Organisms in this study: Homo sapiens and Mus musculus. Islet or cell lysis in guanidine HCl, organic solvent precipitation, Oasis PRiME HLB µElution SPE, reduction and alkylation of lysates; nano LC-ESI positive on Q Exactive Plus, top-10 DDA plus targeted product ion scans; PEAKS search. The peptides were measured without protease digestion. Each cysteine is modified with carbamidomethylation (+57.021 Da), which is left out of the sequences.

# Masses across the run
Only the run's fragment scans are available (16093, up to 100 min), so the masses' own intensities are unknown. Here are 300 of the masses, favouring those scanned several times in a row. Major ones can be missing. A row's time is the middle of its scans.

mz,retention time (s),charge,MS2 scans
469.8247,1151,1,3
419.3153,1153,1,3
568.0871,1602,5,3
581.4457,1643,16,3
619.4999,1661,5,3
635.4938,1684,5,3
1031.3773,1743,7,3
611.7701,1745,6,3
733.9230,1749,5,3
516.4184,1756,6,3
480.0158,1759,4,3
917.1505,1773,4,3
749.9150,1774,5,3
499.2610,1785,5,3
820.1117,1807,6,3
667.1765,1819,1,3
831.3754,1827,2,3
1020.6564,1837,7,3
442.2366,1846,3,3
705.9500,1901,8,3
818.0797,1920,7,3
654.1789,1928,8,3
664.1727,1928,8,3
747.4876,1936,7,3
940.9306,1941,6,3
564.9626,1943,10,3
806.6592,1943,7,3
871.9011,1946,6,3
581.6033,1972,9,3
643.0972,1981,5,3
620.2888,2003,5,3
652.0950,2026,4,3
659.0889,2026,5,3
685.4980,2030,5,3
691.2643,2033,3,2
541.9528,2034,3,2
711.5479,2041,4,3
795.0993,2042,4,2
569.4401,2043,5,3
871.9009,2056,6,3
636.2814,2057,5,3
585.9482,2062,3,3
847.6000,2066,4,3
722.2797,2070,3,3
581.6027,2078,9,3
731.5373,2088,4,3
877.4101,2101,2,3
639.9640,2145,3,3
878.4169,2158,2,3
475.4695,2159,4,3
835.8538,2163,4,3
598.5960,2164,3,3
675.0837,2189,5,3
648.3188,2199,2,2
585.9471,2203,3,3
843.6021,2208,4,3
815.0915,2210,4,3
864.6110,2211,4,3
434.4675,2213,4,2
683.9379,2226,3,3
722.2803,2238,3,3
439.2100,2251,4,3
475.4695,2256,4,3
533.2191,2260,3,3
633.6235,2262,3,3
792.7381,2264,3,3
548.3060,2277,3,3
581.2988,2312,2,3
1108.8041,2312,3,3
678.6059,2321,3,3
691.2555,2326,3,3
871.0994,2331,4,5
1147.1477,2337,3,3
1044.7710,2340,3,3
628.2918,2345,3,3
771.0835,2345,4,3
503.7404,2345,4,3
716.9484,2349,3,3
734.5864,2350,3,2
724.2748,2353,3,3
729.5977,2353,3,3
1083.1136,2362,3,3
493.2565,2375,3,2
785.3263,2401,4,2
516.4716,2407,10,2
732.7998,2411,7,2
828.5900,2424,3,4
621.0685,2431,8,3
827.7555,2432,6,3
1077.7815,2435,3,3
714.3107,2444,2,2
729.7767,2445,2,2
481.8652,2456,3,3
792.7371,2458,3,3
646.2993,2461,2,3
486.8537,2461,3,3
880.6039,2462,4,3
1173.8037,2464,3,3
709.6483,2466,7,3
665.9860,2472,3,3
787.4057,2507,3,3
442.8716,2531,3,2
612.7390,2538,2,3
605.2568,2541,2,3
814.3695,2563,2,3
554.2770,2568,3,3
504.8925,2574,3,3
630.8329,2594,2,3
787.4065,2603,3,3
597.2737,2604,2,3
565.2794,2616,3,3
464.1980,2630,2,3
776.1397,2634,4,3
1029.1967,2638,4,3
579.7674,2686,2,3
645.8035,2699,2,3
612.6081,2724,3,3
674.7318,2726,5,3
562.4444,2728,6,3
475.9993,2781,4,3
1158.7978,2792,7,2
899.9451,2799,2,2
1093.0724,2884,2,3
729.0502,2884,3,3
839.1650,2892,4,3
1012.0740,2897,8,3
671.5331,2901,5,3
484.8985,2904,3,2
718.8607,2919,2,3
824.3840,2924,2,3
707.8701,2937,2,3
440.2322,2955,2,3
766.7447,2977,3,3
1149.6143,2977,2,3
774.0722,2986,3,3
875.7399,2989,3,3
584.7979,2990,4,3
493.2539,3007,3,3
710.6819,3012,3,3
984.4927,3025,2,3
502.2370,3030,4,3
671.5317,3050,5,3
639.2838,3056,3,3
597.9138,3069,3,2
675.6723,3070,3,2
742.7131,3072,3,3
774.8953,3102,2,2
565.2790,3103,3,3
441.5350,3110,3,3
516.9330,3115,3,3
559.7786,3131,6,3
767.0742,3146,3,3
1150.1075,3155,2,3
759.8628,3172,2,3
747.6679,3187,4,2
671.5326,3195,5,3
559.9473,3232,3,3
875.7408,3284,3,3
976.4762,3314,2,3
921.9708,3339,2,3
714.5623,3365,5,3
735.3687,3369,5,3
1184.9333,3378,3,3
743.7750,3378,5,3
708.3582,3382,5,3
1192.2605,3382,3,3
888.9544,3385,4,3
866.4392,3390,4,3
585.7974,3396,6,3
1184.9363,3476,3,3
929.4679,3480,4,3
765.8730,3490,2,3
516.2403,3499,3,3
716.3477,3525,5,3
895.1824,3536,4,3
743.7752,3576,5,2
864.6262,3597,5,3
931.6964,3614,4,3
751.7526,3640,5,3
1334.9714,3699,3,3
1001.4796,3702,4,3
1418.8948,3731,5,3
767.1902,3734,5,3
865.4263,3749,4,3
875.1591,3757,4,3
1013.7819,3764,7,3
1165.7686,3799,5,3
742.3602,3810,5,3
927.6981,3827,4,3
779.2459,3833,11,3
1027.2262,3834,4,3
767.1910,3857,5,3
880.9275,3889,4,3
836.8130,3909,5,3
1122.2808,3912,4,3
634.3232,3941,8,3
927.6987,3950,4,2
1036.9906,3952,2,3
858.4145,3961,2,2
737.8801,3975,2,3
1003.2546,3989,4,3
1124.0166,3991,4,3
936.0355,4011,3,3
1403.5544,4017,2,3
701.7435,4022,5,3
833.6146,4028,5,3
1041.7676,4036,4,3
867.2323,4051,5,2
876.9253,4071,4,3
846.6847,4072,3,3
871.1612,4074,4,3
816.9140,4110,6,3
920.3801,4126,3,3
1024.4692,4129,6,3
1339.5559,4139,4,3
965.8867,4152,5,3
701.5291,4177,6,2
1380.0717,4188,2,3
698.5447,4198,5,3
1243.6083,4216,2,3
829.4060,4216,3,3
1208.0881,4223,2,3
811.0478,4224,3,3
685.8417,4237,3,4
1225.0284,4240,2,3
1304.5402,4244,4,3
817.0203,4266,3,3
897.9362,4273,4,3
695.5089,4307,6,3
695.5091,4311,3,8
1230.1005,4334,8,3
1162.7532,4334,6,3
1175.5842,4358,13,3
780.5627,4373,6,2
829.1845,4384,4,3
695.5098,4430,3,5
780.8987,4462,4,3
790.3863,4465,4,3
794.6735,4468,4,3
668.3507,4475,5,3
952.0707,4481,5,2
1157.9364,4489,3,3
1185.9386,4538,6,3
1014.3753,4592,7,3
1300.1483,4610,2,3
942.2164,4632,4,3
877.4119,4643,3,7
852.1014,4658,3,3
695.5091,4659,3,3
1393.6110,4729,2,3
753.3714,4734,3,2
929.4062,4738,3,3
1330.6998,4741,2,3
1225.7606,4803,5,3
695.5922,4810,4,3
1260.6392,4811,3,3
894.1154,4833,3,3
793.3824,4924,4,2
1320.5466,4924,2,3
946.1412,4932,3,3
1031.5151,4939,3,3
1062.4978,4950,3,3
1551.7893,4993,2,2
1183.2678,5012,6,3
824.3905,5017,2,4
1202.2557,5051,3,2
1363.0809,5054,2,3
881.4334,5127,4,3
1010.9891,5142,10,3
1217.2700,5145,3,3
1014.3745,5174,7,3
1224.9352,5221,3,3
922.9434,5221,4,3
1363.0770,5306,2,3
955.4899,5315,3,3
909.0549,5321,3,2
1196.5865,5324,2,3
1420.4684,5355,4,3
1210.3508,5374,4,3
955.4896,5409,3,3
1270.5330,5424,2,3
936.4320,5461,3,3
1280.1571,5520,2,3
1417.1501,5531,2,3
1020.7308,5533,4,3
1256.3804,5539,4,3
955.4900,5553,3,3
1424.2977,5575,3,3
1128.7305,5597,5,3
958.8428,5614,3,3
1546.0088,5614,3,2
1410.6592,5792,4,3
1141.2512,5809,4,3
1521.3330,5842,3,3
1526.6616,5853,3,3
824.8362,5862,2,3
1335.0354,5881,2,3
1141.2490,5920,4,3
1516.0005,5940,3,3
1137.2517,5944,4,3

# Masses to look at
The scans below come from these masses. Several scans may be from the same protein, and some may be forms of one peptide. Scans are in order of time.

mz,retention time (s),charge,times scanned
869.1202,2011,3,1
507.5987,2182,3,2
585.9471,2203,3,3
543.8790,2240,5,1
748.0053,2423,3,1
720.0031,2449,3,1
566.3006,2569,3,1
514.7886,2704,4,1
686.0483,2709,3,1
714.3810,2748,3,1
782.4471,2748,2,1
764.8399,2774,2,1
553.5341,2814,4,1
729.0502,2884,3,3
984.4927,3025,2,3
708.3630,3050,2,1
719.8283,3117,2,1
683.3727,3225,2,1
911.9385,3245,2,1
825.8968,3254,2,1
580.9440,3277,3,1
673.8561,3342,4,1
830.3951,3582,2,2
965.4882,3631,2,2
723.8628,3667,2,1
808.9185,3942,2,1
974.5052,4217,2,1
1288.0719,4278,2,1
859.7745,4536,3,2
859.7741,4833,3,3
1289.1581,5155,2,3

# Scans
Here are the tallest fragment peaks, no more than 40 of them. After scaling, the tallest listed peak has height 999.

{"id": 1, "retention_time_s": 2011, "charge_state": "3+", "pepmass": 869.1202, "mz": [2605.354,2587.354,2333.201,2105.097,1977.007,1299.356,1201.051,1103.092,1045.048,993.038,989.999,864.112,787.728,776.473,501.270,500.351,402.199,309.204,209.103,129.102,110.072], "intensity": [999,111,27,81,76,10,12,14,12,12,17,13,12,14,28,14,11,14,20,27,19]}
Peak identities:
mz,ion
500.35,y4
776.47,y6 +FE
2105.10,y18
2333.20,y20 +EV
402.20,b4
501.27,b5 +V
1977.01,b18
2605.35,p
Hits:
#1 SGKEVKGEEKGENQNSKFEVRLL (90%)
Protein: Secretogranin-1 (Chgb, P16014, Mus musculus)

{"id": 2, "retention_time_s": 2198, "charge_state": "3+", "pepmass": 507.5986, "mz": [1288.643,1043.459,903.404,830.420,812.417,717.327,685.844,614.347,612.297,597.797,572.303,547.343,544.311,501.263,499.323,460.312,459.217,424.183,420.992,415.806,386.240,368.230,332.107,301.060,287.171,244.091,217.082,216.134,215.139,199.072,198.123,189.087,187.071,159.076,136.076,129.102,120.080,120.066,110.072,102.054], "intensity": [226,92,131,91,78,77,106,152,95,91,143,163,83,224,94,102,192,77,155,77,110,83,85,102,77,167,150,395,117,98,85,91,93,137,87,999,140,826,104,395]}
Peak identities:
mz,ion
120.07,y1 +T
460.31,y4 +KVI
547.34,y5 +S
216.13,b2 +SK
459.22,b4 +DQ
572.30,b5 +L
903.40,b8 +SED
1288.64,b12
102.05,y1-H2O
215.14,y2-H2O
198.12,b2-H2O
1043.46,b10-H2O
544.31,a5
159.08,int(AS)
187.07,int(DA)
189.09,int(SE-CO)
199.07,int(SE-H2O)
217.08,int(SE)
244.09,int(DQ)
287.17,int(ASK)
332.11,int(SED)
386.24,int(ASKV)
Hits:
#1 SKDQLSEDASKVIT (99%)
Protein: Secretogranin-2 (Scg2, Q03517, Mus musculus)

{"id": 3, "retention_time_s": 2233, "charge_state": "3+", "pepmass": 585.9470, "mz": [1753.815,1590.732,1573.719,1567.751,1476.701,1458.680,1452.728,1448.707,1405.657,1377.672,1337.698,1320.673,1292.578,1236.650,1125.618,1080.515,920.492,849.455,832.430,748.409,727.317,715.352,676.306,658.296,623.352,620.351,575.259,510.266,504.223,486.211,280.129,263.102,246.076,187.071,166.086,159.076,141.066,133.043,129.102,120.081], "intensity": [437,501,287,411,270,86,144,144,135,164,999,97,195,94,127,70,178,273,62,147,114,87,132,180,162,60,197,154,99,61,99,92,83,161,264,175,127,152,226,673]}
Peak identities:
mz,ion
166.09,y1 +F
280.13,y2 +N
620.35,y5 +RLA
748.41,y6 +Q
849.46,y7 +T
920.49,y8 +A
1080.52,y9 +C
504.22,b4
575.26,b5 +A
676.31,b6 +T
1292.58,b11
1405.66,b12 +L
1476.70,b13 +A
1590.73,b14 +N
263.10,y2-NH3
832.43,y7-NH3
486.21,b4-H2O
658.30,b6-H2O
1458.68,b13-H2O
1573.72,b14-NH3
1377.67,a12
1448.71,a13
120.08,immonium F
133.04,immonium C(cam)
Hits:
#1 KCNTATCATQRLANF (99%)
Protein: Islet amyloid polypeptide (Iapp, P12968, Mus musculus)
Likely also present: GEDDPDRSMKLSFRT, charge 3, m/z 585.28; its peaks: b2 187.07, y4 510.27, y5 623.35, y9 1125.62, y11 1337.70, y12 1452.73, y13 1567.75

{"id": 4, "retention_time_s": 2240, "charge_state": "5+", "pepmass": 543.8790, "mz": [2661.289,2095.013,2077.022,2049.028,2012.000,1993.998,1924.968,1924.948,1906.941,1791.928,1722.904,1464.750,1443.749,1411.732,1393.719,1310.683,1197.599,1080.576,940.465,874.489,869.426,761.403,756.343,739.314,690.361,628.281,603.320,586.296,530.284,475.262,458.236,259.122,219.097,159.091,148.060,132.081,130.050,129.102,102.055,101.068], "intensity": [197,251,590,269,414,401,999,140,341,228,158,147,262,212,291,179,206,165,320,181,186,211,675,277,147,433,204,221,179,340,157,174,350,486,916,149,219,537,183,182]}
Peak identities:
mz,ion
475.26,y4
603.32,y5 +Q
1080.58,b8
1722.90,b15
1924.97,b17 +SD
2012.00,b18 +S
458.24,y4-NH3
586.30,y5-NH3
1791.93,b16-H2O
1906.94,b17-H2O
1994.00,b18-H2O
101.07,immonium Q
159.09,immonium W
Hits:
#1 WDMKLRHLGLGKTDASDSTQNQKS-(amid) (90%)
Protein: Secreted frizzled-related protein 3 (Frzb, P97401, Mus musculus)

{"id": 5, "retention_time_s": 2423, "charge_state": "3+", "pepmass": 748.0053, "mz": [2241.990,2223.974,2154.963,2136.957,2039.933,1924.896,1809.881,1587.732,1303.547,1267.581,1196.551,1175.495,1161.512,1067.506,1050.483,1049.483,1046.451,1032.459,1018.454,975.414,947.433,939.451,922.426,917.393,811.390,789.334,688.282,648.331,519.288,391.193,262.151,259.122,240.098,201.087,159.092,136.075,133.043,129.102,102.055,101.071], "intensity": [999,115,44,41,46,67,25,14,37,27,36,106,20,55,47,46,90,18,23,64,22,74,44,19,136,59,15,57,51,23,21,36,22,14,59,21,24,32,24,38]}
Peak identities:
mz,ion
262.15,y2 +RS
391.19,y3 +E
519.29,y4 +K
648.33,y5 +E
811.39,y6 +Y
939.45,y7 +Q
1067.51,y8 +Q
1196.55,y9 +E
1267.58,y10 +A
1809.88,y14
1924.90,y15 +D
2039.93,y16 +D
2154.96,y17 +D
688.28,b6
789.33,b7 +T
975.41,b8 +W
1046.45,b9 +A
1175.50,b10 +E
1303.55,b11 +Q
2136.96,b17
922.43,y7-NH3
1050.48,y8-NH3
1018.45,a9
2241.99,p
201.09,int(AE)
101.07,immonium Q
102.06,immonium E
136.08,immonium Y
159.09,immonium W
Hits:
#1 SDDDRVTWAEQQYEKERS (99%)
Protein: Neuroendocrine convertase 1 (Pcsk1, P63239, Mus musculus)

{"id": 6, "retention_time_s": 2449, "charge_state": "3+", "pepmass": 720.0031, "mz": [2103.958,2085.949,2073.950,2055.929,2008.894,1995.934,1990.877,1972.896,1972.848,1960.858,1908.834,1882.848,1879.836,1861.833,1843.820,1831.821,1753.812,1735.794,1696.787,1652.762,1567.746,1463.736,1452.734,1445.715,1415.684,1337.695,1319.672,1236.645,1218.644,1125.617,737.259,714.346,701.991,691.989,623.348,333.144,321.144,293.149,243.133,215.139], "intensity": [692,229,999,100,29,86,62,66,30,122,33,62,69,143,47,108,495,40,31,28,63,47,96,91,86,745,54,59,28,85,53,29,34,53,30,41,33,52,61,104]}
Peak identities:
mz,ion
714.35,b6
1567.75,b14
1753.81,b16 +VS
1882.85,b17 +E
1735.79,b16-H2O
Hits:
#1 QVVNICDDEGLNPIVSEEQ (70%)
#2 TISCTSVTSSGRLASCPAGM(ox)V (5%)
Different peptides fit this precursor.
Protein: Pappalysin-2 (PAPPA2, Q9BXP8, Homo sapiens), if the peptide is right

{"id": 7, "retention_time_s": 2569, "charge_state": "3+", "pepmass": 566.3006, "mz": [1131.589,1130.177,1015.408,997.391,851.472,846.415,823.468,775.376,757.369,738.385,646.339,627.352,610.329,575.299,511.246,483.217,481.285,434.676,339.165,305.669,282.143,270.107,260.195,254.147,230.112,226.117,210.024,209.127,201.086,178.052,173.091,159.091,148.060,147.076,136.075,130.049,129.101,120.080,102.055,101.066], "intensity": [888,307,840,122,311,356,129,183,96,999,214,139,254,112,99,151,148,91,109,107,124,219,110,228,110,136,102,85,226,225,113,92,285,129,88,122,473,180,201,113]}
Peak identities:
mz,ion
260.20,y2 +KI
575.30,y5 +EAD
646.34,y6 +A
775.38,y7 +E
846.42,y8 +A
481.29,b4
610.33,b5 +E
305.67,b5++
738.39,b6 +Q
851.47,b7 +I
757.37,y7-H2O
823.47,a7
102.06,immonium E
Hits:
#1 RPLNEQIAEAEADKI (99%)
Protein: Secretogranin-3 (Scg3, P47867, Mus musculus)

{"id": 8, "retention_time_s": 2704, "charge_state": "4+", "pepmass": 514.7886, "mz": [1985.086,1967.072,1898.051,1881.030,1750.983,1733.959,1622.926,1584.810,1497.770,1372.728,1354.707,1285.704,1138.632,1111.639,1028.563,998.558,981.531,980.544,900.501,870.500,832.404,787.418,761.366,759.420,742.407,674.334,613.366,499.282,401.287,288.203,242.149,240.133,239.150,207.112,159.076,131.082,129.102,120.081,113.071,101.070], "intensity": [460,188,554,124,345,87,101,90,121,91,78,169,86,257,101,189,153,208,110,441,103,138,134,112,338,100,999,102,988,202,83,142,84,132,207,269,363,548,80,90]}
Peak identities:
mz,ion
288.20,y2 +RL
401.29,y3 +L
613.37,y5 +PD
742.41,y6 +E
870.50,y7 +K
998.56,y8 +Q
1111.64,y9 +L
1622.93,y13
1750.98,y14 +Q
1898.05,y15 +F
1985.09,y16 +S
159.08,b2 +AS
832.40,b7
499.28,y4-NH3
980.54,y8-H2O
981.53,y8-NH3
1733.96,y14-NH3
1881.03,y15-NH3
1967.07,y16-H2O
131.08,a2
1028.56,p++
242.15,int(QL)
101.07,immonium Q
120.08,immonium F
Hits:
#1 ASFQRNQLLQKEPDLRL (99%)
Protein: Secretogranin-2 (Scg2, Q03517, Mus musculus)

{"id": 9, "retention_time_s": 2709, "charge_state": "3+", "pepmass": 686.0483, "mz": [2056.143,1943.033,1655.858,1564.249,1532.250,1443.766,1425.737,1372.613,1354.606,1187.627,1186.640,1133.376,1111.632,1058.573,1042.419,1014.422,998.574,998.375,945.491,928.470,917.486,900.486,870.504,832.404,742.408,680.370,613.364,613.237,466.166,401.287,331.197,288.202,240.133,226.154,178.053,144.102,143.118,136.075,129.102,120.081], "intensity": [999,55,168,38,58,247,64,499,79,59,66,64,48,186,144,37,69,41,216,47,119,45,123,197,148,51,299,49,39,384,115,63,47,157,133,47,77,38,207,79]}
Same neutral mass as scan 8, in a different charge state and at about the same time. Shared peaks include scan 8's b7, y2, y3, y5, y6, y7, y8 and y9.
Peak identities:
mz,ion
288.20,y2 +RL
401.29,y3 +L
613.36,y5 +PD
742.41,y6 +E
870.50,y7 +K
998.57,y8 +Q
1111.63,y9 +L
832.40,b7
945.49,b8 +L
1058.57,b9 +L
1186.64,b10 +Q
1443.77,b12 +KE
1655.86,b14 +PD
928.47,b8-NH3
917.49,a8
680.37,p-NH3+++
2056.14,p
120.08,immonium F
1187.63,b10 13C
Hits:
#1 ASFQRNQLLQKEPDLRL (99%)
Protein: Secretogranin-2 (Scg2, Q03517, Mus musculus)

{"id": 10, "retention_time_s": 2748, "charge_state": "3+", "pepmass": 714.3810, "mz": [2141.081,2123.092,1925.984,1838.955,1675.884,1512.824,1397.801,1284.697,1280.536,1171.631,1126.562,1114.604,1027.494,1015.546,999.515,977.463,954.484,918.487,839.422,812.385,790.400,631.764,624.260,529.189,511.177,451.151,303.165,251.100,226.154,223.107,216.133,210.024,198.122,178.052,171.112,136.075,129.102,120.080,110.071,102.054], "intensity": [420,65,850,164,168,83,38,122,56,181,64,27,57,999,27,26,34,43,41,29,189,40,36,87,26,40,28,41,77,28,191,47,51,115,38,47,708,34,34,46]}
Peak identities:
mz,ion
790.40,y7
918.49,y8 +K
1015.55,y9 +P
1114.60,y10 +V
1171.63,y11 +G
1284.70,y12 +L
1397.80,y13 +I
1512.82,y14 +D
1675.88,y15 +Y
1838.96,y16 +Y
1925.98,y17 +S
216.13,b2 +SK
303.17,b3 +S
1027.49,b9
1126.56,b10 +V
954.48,y17-H2O++
198.12,b2-H2O
999.52,a9
2141.08,p
171.11,int(LG)
223.11,int(SY-CO)
226.15,int(PK)
251.10,int(SY)
529.19,int(SYYD)
102.05,immonium E
136.08,immonium Y
Hits:
#1 SKSYYDILGVPKSASERQI (99%)
Protein: DnaJ homolog subfamily B member 9 (Dnajb9, Q9QYI6, Mus musculus)

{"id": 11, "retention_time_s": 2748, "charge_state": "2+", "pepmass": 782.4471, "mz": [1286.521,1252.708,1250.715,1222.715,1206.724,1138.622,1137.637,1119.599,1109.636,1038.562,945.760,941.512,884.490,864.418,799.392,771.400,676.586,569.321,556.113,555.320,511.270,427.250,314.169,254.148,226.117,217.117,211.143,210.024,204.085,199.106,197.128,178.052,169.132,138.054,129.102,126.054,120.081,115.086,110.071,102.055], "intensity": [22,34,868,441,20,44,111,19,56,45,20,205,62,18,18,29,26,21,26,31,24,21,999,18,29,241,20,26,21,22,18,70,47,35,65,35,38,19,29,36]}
Peak identities:
mz,ion
217.12,y2 +PT
314.17,y3 +P
427.25,y4 +L
771.40,b7
884.49,b8 +L
941.51,b9 +G
1038.56,b10 +P
1137.64,b11 +V
569.32,b11++
1250.72,b12 +L
102.06,y1-H2O
199.11,y2-H2O
511.27,b10-NH3++
1109.64,a11
1222.72,a12
169.13,int(PV-CO)
197.13,int(PV)
211.14,int(LP)
254.15,int(GPV)
1138.62,b11 13C
Hits:
#1 LVRSSNNLGPVLPPT (99%)
Protein: Islet amyloid polypeptide (Iapp, P12968, Mus musculus)

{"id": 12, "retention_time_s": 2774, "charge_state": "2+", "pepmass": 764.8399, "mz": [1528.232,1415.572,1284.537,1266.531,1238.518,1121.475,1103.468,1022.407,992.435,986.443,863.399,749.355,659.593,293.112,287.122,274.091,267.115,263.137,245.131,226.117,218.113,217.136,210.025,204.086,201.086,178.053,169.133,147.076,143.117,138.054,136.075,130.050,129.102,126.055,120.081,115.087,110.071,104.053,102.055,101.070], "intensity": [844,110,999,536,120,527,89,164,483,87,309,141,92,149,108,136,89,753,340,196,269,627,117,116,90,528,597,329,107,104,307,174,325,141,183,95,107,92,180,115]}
Peak identities:
mz,ion
263.14,y2 +PF
749.36,y6
863.40,y7 +N
992.44,y8 +E
1121.48,y9 +E
1284.54,y10 +Y
1415.57,y11 +M
245.13,b2 +LM
1266.53,b10
1103.47,y9-H2O
217.14,a2
293.11,int(YE)
102.06,immonium E
104.05,immonium M
120.08,immonium F
136.08,immonium Y
Hits:
#1 LMYEENSRENPF (99%)
Protein: Secretogranin-2 (Scg2, Q03517, Mus musculus)

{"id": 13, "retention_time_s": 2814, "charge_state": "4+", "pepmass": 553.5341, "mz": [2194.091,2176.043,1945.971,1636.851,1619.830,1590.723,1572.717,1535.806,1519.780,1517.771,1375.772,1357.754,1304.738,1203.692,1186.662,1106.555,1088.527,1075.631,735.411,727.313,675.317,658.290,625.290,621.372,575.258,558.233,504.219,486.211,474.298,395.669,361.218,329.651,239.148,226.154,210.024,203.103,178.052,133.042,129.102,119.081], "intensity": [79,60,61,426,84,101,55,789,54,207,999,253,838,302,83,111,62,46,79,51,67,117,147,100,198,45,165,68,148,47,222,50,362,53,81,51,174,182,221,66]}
Against scan 3, the neutral mass is about 455.29 Da heavier. Shared peaks include that scan's b4 and b5. Moved by the same mass: scan 3's y1 to 621.37 (y5 here), y2 to 735.41 (y6 here), y5 to 1075.63 (y9 here), y6 to 1203.69 (y10 here), y7 to 1304.74 (y11 here).
Peak identities:
mz,ion
361.22,y3 +VRS
474.30,y4 +L
621.37,y5 +F
735.41,y6 +N
1075.63,y9 +RLA
1203.69,y10 +Q
1304.74,y11 +T
1375.77,y12 +A
1535.81,y13 +C
1636.85,y14 +T
504.22,b4
575.26,b5 +A
1186.66,y10-NH3
1357.75,y12-H2O
1619.83,y14-NH3
486.21,b4-H2O
558.23,b5-NH3
658.29,b6-H2O
329.65,b6-H2O++
1572.72,b14-H2O
133.04,immonium C(cam)
Hits:
#1 KCNTATCATQRLANFLVRS (99%)
Protein: Islet amyloid polypeptide (Iapp, P12968, Mus musculus)

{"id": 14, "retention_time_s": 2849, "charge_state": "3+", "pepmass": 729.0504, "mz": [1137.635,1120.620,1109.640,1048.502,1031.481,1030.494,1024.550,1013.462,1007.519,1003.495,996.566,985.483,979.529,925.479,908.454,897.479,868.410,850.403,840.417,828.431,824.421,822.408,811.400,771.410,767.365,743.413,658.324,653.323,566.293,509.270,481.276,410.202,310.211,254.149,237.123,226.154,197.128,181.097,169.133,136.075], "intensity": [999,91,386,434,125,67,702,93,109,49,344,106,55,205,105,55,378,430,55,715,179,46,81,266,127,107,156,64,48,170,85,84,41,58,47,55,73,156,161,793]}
Peak identities:
mz,ion
181.10,y1 +Y-(amid)
1048.50,y10
658.32,b6
771.41,b7 +L
828.43,b8 +G
925.48,b9 +P
1024.55,b10 +V
1137.64,b11 +L
1030.49,y10-H2O
1031.48,y10-NH3
811.40,b8-NH3
908.45,b9-NH3
1007.52,b10-NH3
743.41,a7
897.48,a9
996.57,a10
1109.64,a11
169.13,int(PV-CO)
197.13,int(PV)
254.15,int(GPV)
310.21,int(PVL)
410.20,int(PPTN)
509.27,int(PPTNV)
566.29,int(PPTNVG)
136.08,immonium Y
Hits:
#1 VRSSNNLGPVLPPTNVGSNTY-(amid) (90%)
Protein: Islet amyloid polypeptide (Iapp, P12968, Mus musculus)

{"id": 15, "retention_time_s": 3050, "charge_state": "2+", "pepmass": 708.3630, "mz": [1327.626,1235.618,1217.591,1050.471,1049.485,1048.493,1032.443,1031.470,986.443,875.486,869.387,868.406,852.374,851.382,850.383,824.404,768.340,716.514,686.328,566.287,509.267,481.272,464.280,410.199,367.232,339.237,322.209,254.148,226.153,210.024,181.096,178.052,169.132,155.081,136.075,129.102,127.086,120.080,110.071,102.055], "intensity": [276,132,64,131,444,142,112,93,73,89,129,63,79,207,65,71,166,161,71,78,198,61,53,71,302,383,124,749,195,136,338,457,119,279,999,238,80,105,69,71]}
Peak identities:
mz,ion
1049.49,y10
155.08,b2 +GP
254.15,b3 +V
367.23,b4 +L
464.28,b5 +P
875.49,b9
1031.47,y10-H2O
127.09,a2
226.15,a3
339.24,a4
410.20,int(PPTN)
509.27,int(PPTNV)
566.29,int(PPTNVG)
136.08,immonium Y
1050.47,y10 13C
Hits:
#1 GPVLPPTNVGSNTY (90%)
Protein: Islet amyloid polypeptide (Iapp, P12968, Mus musculus)

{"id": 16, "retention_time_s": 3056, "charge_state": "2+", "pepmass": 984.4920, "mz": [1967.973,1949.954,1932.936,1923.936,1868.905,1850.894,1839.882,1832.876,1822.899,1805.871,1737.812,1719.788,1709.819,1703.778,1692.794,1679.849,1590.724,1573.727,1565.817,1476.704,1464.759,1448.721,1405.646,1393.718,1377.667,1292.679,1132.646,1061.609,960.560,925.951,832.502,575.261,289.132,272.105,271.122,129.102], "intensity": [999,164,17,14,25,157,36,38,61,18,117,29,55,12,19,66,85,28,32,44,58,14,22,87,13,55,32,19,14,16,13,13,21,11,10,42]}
Relative to scan 3, this peptide measures about 212.15 Da heavier. The peaks in common include scan 3's b5 and b13. Shifted by that mass: scan 3's y5 to 832.50 (y7 here), y6 to 960.56 (y8 here), y7 to 1061.61 (y9 here), y8 to 1132.65 (y10 here), y9 to 1292.68 (y11 here).
Peak identities:
mz,ion
832.50,y7
960.56,y8 +Q
1061.61,y9 +T
1132.65,y10 +A
1292.68,y11 +C
1393.72,y12 +T
1464.76,y13 +A
1565.82,y14 +T
1679.85,y15 +N
1839.88,y16 +C
289.13,b2 +KC
575.26,b5 +NTA
1476.70,b13
1737.81,b15 +NF
1850.89,b16 +L
925.95,b16++
271.12,b2-H2O
272.11,b2-NH3
1573.73,b14-NH3
1719.79,b15-H2O
1832.88,b16-H2O
1448.72,a13
1709.82,a15
1822.90,a16
1967.97,p
Hits:
#1 KCNTATCATQRLANFLV (99%)
Protein: Islet amyloid polypeptide (Iapp, P12968, Mus musculus)

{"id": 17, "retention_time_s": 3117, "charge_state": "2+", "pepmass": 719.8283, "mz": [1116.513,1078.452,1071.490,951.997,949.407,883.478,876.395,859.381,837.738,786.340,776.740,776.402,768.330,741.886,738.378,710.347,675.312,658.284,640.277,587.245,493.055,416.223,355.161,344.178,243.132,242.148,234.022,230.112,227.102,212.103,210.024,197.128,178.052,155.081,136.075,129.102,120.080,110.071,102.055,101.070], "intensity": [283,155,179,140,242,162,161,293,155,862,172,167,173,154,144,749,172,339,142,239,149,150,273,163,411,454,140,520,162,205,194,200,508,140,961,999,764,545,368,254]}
Peak identities:
mz,ion
587.25,b5
658.28,b6 +A
786.34,b7 +Q
949.41,b8 +Y
1078.45,b9 +E
242.15,y2-H2O
243.13,y2-NH3
344.18,y3-NH3
640.28,b6-H2O
768.33,b7-H2O
355.16,int(PEQ)
101.07,immonium Q
102.06,immonium E
136.08,immonium Y
Hits:
#1 TPEQMAQYETQL (90%)
Protein: Pancreatic polypeptide prohormone (Ppy, P10601, Mus musculus)

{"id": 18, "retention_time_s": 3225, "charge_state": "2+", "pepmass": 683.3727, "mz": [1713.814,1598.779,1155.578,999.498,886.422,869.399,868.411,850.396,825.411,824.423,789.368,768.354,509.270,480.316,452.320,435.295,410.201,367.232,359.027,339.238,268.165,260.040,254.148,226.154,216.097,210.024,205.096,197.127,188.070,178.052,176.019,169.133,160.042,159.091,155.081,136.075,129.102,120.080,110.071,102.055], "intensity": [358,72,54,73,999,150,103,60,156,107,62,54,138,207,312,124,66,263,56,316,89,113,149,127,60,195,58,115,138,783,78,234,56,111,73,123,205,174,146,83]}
Peak identities:
mz,ion
789.37,y8
886.42,y9 +P
999.50,y10 +L
268.17,b3 +LGP
367.23,b4 +V
480.32,b5 +L
102.06,y1-H2O
216.10,y2-H2O
868.41,y9-H2O
869.40,y9-NH3
339.24,a4
452.32,a5
254.15,int(GPV)
410.20,int(PPTN)
509.27,int(PPTNV)
Hits:
#1 LGPVLPPTNVGSNT (90%)
Protein: Islet amyloid polypeptide (Iapp, P12968, Mus musculus)

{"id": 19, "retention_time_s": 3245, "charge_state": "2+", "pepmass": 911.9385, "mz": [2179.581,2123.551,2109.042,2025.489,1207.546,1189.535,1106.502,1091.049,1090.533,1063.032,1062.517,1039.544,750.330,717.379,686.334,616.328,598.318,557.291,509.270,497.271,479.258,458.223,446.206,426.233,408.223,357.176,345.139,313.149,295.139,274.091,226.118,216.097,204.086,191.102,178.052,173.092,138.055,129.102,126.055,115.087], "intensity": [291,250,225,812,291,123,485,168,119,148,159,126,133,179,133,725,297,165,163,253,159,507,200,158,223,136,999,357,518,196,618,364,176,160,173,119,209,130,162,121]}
Peak identities:
mz,ion
191.10,y2 +AT
616.33,y6
717.38,y7 +T
216.10,b2 +TN
345.14,b3 +E
458.22,b4 +I
557.29,b5 +V
686.33,b6 +E
1106.50,b9 +EQY
1207.55,b10 +T
173.09,y2-H2O
598.32,y6-H2O
1189.54,b10-H2O
226.12,int(PQ)
295.14,int(PQS-H2O)
313.15,int(PQS)
357.18,int(NEI)
426.23,int(PQSL)
497.27,int(PQSLA)
Hits:
#1 TNEIVEEQYTPQSLAT (99%)
Protein: Secretogranin-2 (Scg2, Q03517, Mus musculus)

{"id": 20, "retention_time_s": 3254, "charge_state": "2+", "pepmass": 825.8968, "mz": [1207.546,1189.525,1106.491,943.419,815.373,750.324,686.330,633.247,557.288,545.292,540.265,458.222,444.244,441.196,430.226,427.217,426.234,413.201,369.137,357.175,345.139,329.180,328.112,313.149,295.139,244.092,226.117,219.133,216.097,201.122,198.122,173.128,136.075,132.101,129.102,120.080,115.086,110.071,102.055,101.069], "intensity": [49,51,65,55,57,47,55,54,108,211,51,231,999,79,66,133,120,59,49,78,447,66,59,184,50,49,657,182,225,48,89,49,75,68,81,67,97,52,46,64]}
Relative to scan 19, this peptide measures about 172.08 Da lighter. Shared peaks include that scan's b2, b3, b4, b5, b6, b9 and b10. Shifted by that mass: that scan's y6 to 444.24 (y4 here), y7 to 545.29 (y5 here).
Peak identities:
mz,ion
132.10,y1 +L
219.13,y2 +S
444.24,y4 +PQ
545.29,y5 +T
216.10,b2 +TN
345.14,b3 +E
458.22,b4 +I
557.29,b5 +V
686.33,b6 +E
815.37,b7 +E
943.42,b8 +Q
1106.49,b9 +Y
1207.55,b10 +T
201.12,y2-H2O
329.18,y3-H2O
426.23,y4-H2O
427.22,y4-NH3
328.11,b3-NH3
441.20,b4-NH3
540.27,b5-NH3
1189.53,b10-H2O
430.23,a4
198.12,int(PQ-CO)
226.12,int(PQ)
244.09,int(NE)
295.14,int(PQS-H2O)
313.15,int(PQS)
357.18,int(NEI)
101.07,immonium Q
102.06,immonium E
136.08,immonium Y
Hits:
#1 TNEIVEEQYTPQSL (99%)
Protein: Secretogranin-2 (Scg2, Q03517, Mus musculus)

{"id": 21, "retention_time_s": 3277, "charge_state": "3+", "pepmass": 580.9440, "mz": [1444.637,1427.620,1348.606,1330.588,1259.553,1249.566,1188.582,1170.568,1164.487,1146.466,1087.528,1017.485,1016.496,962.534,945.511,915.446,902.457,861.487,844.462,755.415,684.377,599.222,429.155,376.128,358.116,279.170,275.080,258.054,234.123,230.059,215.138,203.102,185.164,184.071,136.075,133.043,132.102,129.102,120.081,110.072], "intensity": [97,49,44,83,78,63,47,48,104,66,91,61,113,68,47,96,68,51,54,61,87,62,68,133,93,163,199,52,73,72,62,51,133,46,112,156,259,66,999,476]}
Peak identities:
mz,ion
132.10,y1 +L
279.17,y2 +F
861.49,y7
962.53,y8 +T
275.08,b2 +CN
376.13,b3 +T
1164.49,b10
1348.61,b12 +LA
844.46,y7-NH3
945.51,y8-NH3
258.05,b2-NH3
358.12,b3-H2O
429.16,b4-H2O
1146.47,b10-H2O
1259.55,b11-H2O
1330.59,b12-H2O
1444.64,b13-H2O
133.04,a1
120.08,immonium F
Hits:
#1 CNTATCATQRLANFL (99%)
Protein: Islet amyloid polypeptide (Iapp, P12968, Mus musculus)

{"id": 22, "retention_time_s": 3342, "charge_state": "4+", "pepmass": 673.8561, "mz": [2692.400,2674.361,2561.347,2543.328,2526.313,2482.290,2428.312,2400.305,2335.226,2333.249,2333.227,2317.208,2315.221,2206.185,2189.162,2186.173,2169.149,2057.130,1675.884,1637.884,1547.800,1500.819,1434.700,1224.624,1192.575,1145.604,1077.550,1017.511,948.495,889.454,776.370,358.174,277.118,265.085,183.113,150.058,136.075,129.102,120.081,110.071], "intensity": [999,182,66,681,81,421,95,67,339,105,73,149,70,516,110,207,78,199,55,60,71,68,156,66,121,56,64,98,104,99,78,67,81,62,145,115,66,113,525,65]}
Peak identities:
mz,ion
150.06,y1 +M
265.09,y2 +D
776.37,y6
889.45,y7 +L
1017.51,y8 +Q
1145.60,y9 +K
1500.82,y12 +LEI
1637.88,y13 +H
2206.19,y18
2335.23,y19 +E
2482.29,y20 +F
358.17,b3 +(pyro)-QVF
1192.58,b10
1434.70,b12 +LE
1547.80,b13 +I
1675.88,b14 +K
2315.22,b19
2428.31,b20 +L
2543.33,b21 +D
2189.16,y18-NH3
2317.21,y19-H2O
2169.15,b18-H2O
2526.31,b21-NH3
183.11,a2
2400.31,a20
2692.40,p
277.12,int(FE)
110.07,immonium H
120.08,immonium F
Hits:
#1 (pyro)-QVFEGQNRIHLEIKQLNRQLDM (99%)
Protein: Protein ERGIC-53 (Lman1, Q9D0F3, Mus musculus)

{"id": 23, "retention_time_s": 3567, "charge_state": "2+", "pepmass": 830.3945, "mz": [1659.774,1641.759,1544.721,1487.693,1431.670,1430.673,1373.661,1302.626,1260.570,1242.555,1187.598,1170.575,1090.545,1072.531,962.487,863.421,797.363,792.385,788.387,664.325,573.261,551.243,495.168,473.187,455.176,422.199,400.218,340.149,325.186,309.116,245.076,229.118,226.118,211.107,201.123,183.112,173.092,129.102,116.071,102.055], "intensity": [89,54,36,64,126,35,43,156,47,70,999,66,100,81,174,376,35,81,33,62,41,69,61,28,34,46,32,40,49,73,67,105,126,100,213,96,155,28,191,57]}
Peak identities:
mz,ion
116.07,y1 +P
473.19,y4 +ENN
201.12,b2 +TV
1187.60,b11
1430.67,b13 +EN
1544.72,b14 +N
183.11,b2-H2O
1170.58,b11-NH3
1659.77,p
211.11,int(VE-H2O)
229.12,int(VE)
400.22,int(PSSK)
102.06,immonium E
Hits:
#1 TVEKSNPSSKEENNP (85%)
#2 QTLPNSSLWTMNNGP (5%)
Different peptides fit this precursor.
Protein: AF4/FMR2 family member 2 (Aff2, O55112, Mus musculus)

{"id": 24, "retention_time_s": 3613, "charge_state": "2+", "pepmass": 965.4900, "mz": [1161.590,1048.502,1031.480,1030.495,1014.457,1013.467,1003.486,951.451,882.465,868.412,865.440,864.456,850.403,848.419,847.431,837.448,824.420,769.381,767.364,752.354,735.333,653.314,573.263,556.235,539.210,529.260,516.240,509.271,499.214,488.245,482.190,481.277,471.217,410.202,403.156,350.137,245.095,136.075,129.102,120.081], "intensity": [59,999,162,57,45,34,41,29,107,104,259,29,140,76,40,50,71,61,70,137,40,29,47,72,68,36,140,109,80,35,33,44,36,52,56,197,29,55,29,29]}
Compared with scan 14, the neutral mass is about 255.16 Da lighter. Recurring here: that scan's y10. Shifted by that mass: that scan's b6 to 403.16 (b4 here), b7 to 516.24 (b5 here), b8 to 573.26 (b6 here), b10 to 769.38 (b8 here), b11 to 882.47 (b9 here).
Peak identities:
mz,ion
951.45,y9
1048.50,y10 +P
1161.59,y11 +L
403.16,b4
516.24,b5 +L
573.26,b6 +G
769.38,b8 +PV
882.47,b9 +L
735.33,y7-H2O
1030.50,y10-H2O
1031.48,y10-NH3
499.21,b5-NH3
556.24,b6-NH3
752.35,b8-NH3
864.46,b9-H2O
865.44,b9-NH3
488.25,a5
410.20,int(PPTN)
509.27,int(PPTNV)
136.08,immonium Y
Hits:
#1 SSNNLGPVLPPTNVGSNTY-(amid) (90%)
Protein: Islet amyloid polypeptide (Iapp, P12968, Mus musculus)

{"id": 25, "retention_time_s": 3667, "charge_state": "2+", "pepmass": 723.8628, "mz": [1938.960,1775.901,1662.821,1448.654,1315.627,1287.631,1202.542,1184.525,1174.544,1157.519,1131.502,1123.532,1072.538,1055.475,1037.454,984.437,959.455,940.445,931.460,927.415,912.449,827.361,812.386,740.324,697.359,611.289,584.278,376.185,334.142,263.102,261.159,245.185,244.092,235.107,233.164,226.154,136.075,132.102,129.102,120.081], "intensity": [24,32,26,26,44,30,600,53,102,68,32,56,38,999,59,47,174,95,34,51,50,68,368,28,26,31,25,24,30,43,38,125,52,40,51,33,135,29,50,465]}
Peak identities:
mz,ion
132.10,y1 +L
245.19,y2 +L
244.09,b3 +AGD
611.29,b6 +PNR
740.32,b7 +E
827.36,b8 +S
940.45,b9 +L
1055.48,b10 +D
1202.54,b11 +F
1315.63,b12 +L
1037.45,b10-H2O
1184.53,b11-H2O
912.45,a9
1174.54,a11
1287.63,a12
233.16,int(FL-CO)
235.11,int(DF-CO)
261.16,int(FL)
263.10,int(DF)
376.19,int(LDF)
584.28,int(PNRES)
697.36,int(PNRESL)
120.08,immonium F
Hits:
#1 AGDPNRESLDFLL (99%)
Protein: Islet amyloid polypeptide (Iapp, P12968, Mus musculus)

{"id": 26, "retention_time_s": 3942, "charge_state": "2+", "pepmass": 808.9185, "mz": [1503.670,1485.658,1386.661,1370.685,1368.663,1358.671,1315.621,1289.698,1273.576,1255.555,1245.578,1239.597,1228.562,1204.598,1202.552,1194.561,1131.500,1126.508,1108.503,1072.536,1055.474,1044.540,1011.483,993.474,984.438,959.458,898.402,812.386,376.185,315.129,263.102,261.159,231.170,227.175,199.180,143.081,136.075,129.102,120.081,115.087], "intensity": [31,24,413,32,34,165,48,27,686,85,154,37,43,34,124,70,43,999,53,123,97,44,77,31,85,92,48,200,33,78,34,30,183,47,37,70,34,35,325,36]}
Peak identities:
mz,ion
231.17,y2 +LV
143.08,b2 +AA
315.13,b4 +GD
898.40,b9
1011.48,b10 +L
1126.51,b11 +D
1273.58,b12 +F
1386.66,b13 +L
993.47,b10-H2O
1108.50,b11-H2O
1368.66,b13-H2O
115.09,a2
1245.58,a12
1358.67,a13
199.18,int(LL-CO)
227.18,int(LL)
261.16,int(FL)
263.10,int(DF)
376.19,int(LDF)
120.08,immonium F
Hits:
#1 AAGDPNRESLDFLLV (99%)
Protein: Islet amyloid polypeptide (Iapp, P12968, Mus musculus)

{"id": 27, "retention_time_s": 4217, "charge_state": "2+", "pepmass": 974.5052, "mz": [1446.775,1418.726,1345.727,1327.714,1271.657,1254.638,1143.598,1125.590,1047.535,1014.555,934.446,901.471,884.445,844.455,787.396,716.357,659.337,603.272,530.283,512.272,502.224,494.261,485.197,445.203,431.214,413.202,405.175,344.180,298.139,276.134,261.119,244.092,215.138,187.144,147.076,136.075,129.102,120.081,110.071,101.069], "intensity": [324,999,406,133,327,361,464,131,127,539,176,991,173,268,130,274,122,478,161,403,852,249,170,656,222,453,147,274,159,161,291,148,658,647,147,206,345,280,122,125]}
Peak identities:
mz,ion
147.08,y1 +Q
261.12,y2 +N
445.20,y4 +PS
502.22,y5 +G
603.27,y6 +T
716.36,y7 +L
844.46,y8 +K
901.47,y9 +G
1014.56,y10 +L
1143.60,y11 +E
1271.66,y12 +Q
1418.73,y13 +F
215.14,b2 +TL
344.18,b3 +E
431.21,b4 +S
530.28,b5 +V
934.45,b8 +FQE
1047.54,b9 +L
1345.73,b12 +GKL
1446.78,b13 +T
244.09,y2-NH3
485.20,y5-NH3
884.45,y9-NH3
1125.59,y11-H2O
1254.64,y12-NH3
413.20,b4-H2O
512.27,b5-H2O
659.34,b6-H2O
787.40,b7-H2O
1327.71,b12-H2O
187.14,a2
276.13,int(FQ)
405.18,int(FQE)
101.07,immonium Q
120.08,immonium F
Hits:
#1 TLESVFQELGKLTGPSNQ (99%)
Protein: Secretogranin-2 (Scg2, Q03517, Mus musculus)

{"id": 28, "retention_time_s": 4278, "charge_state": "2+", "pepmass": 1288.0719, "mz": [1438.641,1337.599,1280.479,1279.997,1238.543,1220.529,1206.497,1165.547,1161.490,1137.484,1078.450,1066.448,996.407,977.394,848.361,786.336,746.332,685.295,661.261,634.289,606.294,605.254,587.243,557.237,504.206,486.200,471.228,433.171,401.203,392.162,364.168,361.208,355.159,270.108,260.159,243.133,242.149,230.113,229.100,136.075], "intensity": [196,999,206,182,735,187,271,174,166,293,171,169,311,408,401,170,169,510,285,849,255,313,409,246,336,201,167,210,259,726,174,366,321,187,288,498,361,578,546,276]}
Peak identities:
mz,ion
260.16,y2 +QL
361.21,y3 +T
1337.60,y11
1438.64,y12 +T
243.13,b2 +LE
471.23,b4 +PM
634.29,b5 +Y
1066.45,b9
1137.48,b10 +A
1238.54,b11 +T
242.15,y2-H2O
1220.53,b11-H2O
606.29,a5
270.11,int(PGD)
355.16,int(PEQ)
392.16,int(PMY)
433.17,int(YPGD)
486.20,int(PEQM)
504.21,int(PGDYA)
557.24,int(PEQMA)
605.25,int(PGDYAT)
661.26,int(PMYPGD)
685.30,int(PEQMAQ)
136.08,immonium Y
Hits:
#1 LEPMYPGDYATPEQMAQYETQL (90%)
Protein: Pancreatic polypeptide prohormone (Ppy, P10601, Mus musculus)

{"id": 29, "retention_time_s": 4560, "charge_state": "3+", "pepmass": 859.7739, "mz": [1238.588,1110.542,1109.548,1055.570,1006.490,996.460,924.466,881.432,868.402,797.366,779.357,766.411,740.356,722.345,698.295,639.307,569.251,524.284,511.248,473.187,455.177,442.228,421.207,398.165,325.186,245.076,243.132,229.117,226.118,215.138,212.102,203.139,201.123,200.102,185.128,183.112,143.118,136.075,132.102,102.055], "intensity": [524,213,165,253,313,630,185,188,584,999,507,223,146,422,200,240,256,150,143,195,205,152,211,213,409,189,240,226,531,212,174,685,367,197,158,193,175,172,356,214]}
Peak identities:
mz,ion
132.10,y1 +L
511.25,y4 +DYT
868.40,y7 +VEE
1109.55,y9 +KI
1238.59,y10 +E
215.14,y2-H2O
524.28,b4-NH3
102.06,immonium E
136.08,immonium Y
1110.54,y9 13C
Hits:
#1 WLQLQGVDANTIEKIVEEDYTL (60%)
Protein: Mitogen-activated protein kinase kinase kinase 15 (Map3k15, A2AQW0, Mus musculus), if the peptide is right

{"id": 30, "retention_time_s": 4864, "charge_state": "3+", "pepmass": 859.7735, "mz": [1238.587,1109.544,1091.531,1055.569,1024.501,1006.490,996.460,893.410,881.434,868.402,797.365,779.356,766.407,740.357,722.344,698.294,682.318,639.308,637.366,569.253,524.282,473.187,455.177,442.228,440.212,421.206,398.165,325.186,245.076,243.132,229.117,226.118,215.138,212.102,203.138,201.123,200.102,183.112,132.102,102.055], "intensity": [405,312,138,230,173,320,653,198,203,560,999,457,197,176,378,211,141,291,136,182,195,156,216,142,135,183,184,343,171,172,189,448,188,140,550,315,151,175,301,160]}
Peak identities:
mz,ion
132.10,y1 +L
1109.54,y9
1238.59,y10 +E
1091.53,b19++
215.14,y2-H2O
524.28,b4-NH3
102.06,immonium E
Hits:
#1 WLQLQGVDANTIEKIVEEDYTL (60%)
Protein: Mitogen-activated protein kinase kinase kinase 15 (Map3k15, A2AQW0, Mus musculus), if the peptide is right

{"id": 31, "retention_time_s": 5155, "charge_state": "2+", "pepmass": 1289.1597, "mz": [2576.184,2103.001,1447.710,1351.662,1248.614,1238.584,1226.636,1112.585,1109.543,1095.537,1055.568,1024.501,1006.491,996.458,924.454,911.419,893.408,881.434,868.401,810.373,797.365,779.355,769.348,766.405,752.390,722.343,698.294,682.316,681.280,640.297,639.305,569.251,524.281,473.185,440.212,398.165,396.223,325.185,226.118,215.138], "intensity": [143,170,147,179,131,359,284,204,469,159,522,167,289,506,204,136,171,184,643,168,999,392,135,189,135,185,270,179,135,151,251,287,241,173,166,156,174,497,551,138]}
Peak identities:
mz,ion
396.22,y3 +YTL
640.30,y5 +ED
769.35,y6 +E
868.40,y7 +V
1109.54,y9 +KI
1238.58,y10 +E
1351.66,y11 +I
1226.64,b11
215.14,y2-H2O
524.28,b4-NH3
Hits:
#1 WLQLQGVDANTIEKIVEEDYTL (90%)
Protein: Mitogen-activated protein kinase kinase kinase 15 (Map3k15, A2AQW0, Mus musculus)

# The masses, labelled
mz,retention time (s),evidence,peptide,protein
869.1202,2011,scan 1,SGKEVKGEEKGENQNSKFEVRLL,Chgb
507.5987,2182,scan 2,SKDQLSEDASKVIT,Scg2
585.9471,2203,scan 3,KCNTATCATQRLANF,Iapp
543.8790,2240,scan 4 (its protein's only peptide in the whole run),WDMKLRHLGLGKTDASDSTQNQKS-(amid),Frzb (rests on one peptide)
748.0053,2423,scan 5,SDDDRVTWAEQQYEKERS,Pcsk1
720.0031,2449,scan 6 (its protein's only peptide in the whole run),QVVNICDDEGLNPIVSEEQ (uncertain),"PAPPA2, if the peptide is right (rests on one peptide)"
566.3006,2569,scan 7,RPLNEQIAEAEADKI,Scg3
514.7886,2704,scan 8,ASFQRNQLLQKEPDLRL,Scg2
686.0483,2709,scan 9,ASFQRNQLLQKEPDLRL,Scg2
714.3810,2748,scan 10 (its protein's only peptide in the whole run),SKSYYDILGVPKSASERQI,Dnajb9 (rests on one peptide)
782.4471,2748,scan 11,LVRSSNNLGPVLPPT,Iapp
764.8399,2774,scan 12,LMYEENSRENPF,Scg2
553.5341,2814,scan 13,KCNTATCATQRLANFLVRS,Iapp
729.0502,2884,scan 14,VRSSNNLGPVLPPTNVGSNTY-(amid),Iapp
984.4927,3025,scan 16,KCNTATCATQRLANFLV,Iapp
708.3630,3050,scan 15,GPVLPPTNVGSNTY,Iapp
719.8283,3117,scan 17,TPEQMAQYETQL,Ppy
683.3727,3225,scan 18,LGPVLPPTNVGSNT,Iapp
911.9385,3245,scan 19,TNEIVEEQYTPQSLAT,Scg2
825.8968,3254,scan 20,TNEIVEEQYTPQSL,Scg2
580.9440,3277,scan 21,CNTATCATQRLANFL,Iapp
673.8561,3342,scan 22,(pyro)-QVFEGQNRIHLEIKQLNRQLDM,Lman1
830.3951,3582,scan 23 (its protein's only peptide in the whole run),TVEKSNPSSKEENNP,Aff2 (rests on one peptide)
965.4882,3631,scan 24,SSNNLGPVLPPTNVGSNTY-(amid),Iapp
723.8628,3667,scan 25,AGDPNRESLDFLL,Iapp
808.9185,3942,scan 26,AAGDPNRESLDFLLV,Iapp
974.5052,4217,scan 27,TLESVFQELGKLTGPSNQ,Scg2
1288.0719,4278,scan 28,LEPMYPGDYATPEQMAQYETQL,Ppy
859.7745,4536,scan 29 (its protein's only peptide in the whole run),WLQLQGVDANTIEKIVEEDYTL (uncertain),"Map3k15, if the peptide is right (rests on one peptide)"
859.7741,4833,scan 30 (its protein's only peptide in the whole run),WLQLQGVDANTIEKIVEEDYTL (uncertain),"Map3k15, if the peptide is right (rests on one peptide)"
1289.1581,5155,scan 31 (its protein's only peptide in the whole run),WLQLQGVDANTIEKIVEEDYTL,Map3k15 (rests on one peptide)

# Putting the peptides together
- Scans 2, 8, 9, 12, 19, 20 and 27: 6 peptides of Secretogranin-2 (Scg2, Q03517, Mus musculus). These scans cover residues 28-44, 170-181, 184-216 and 301-314 of its 617 residues.
- Scans 3, 11, 13, 14, 15, 16, 18, 21, 24, 25 and 26: 11 peptides of Islet amyloid polypeptide (Iapp, P12968, Mus musculus). These scans cover residues 38-74 and 79-93 of its 93 residues.
- Scans 17 and 28: 2 peptides of Pancreatic polypeptide prohormone (Ppy, P10601, Mus musculus). These scans cover residues 32-53 of its 100 residues.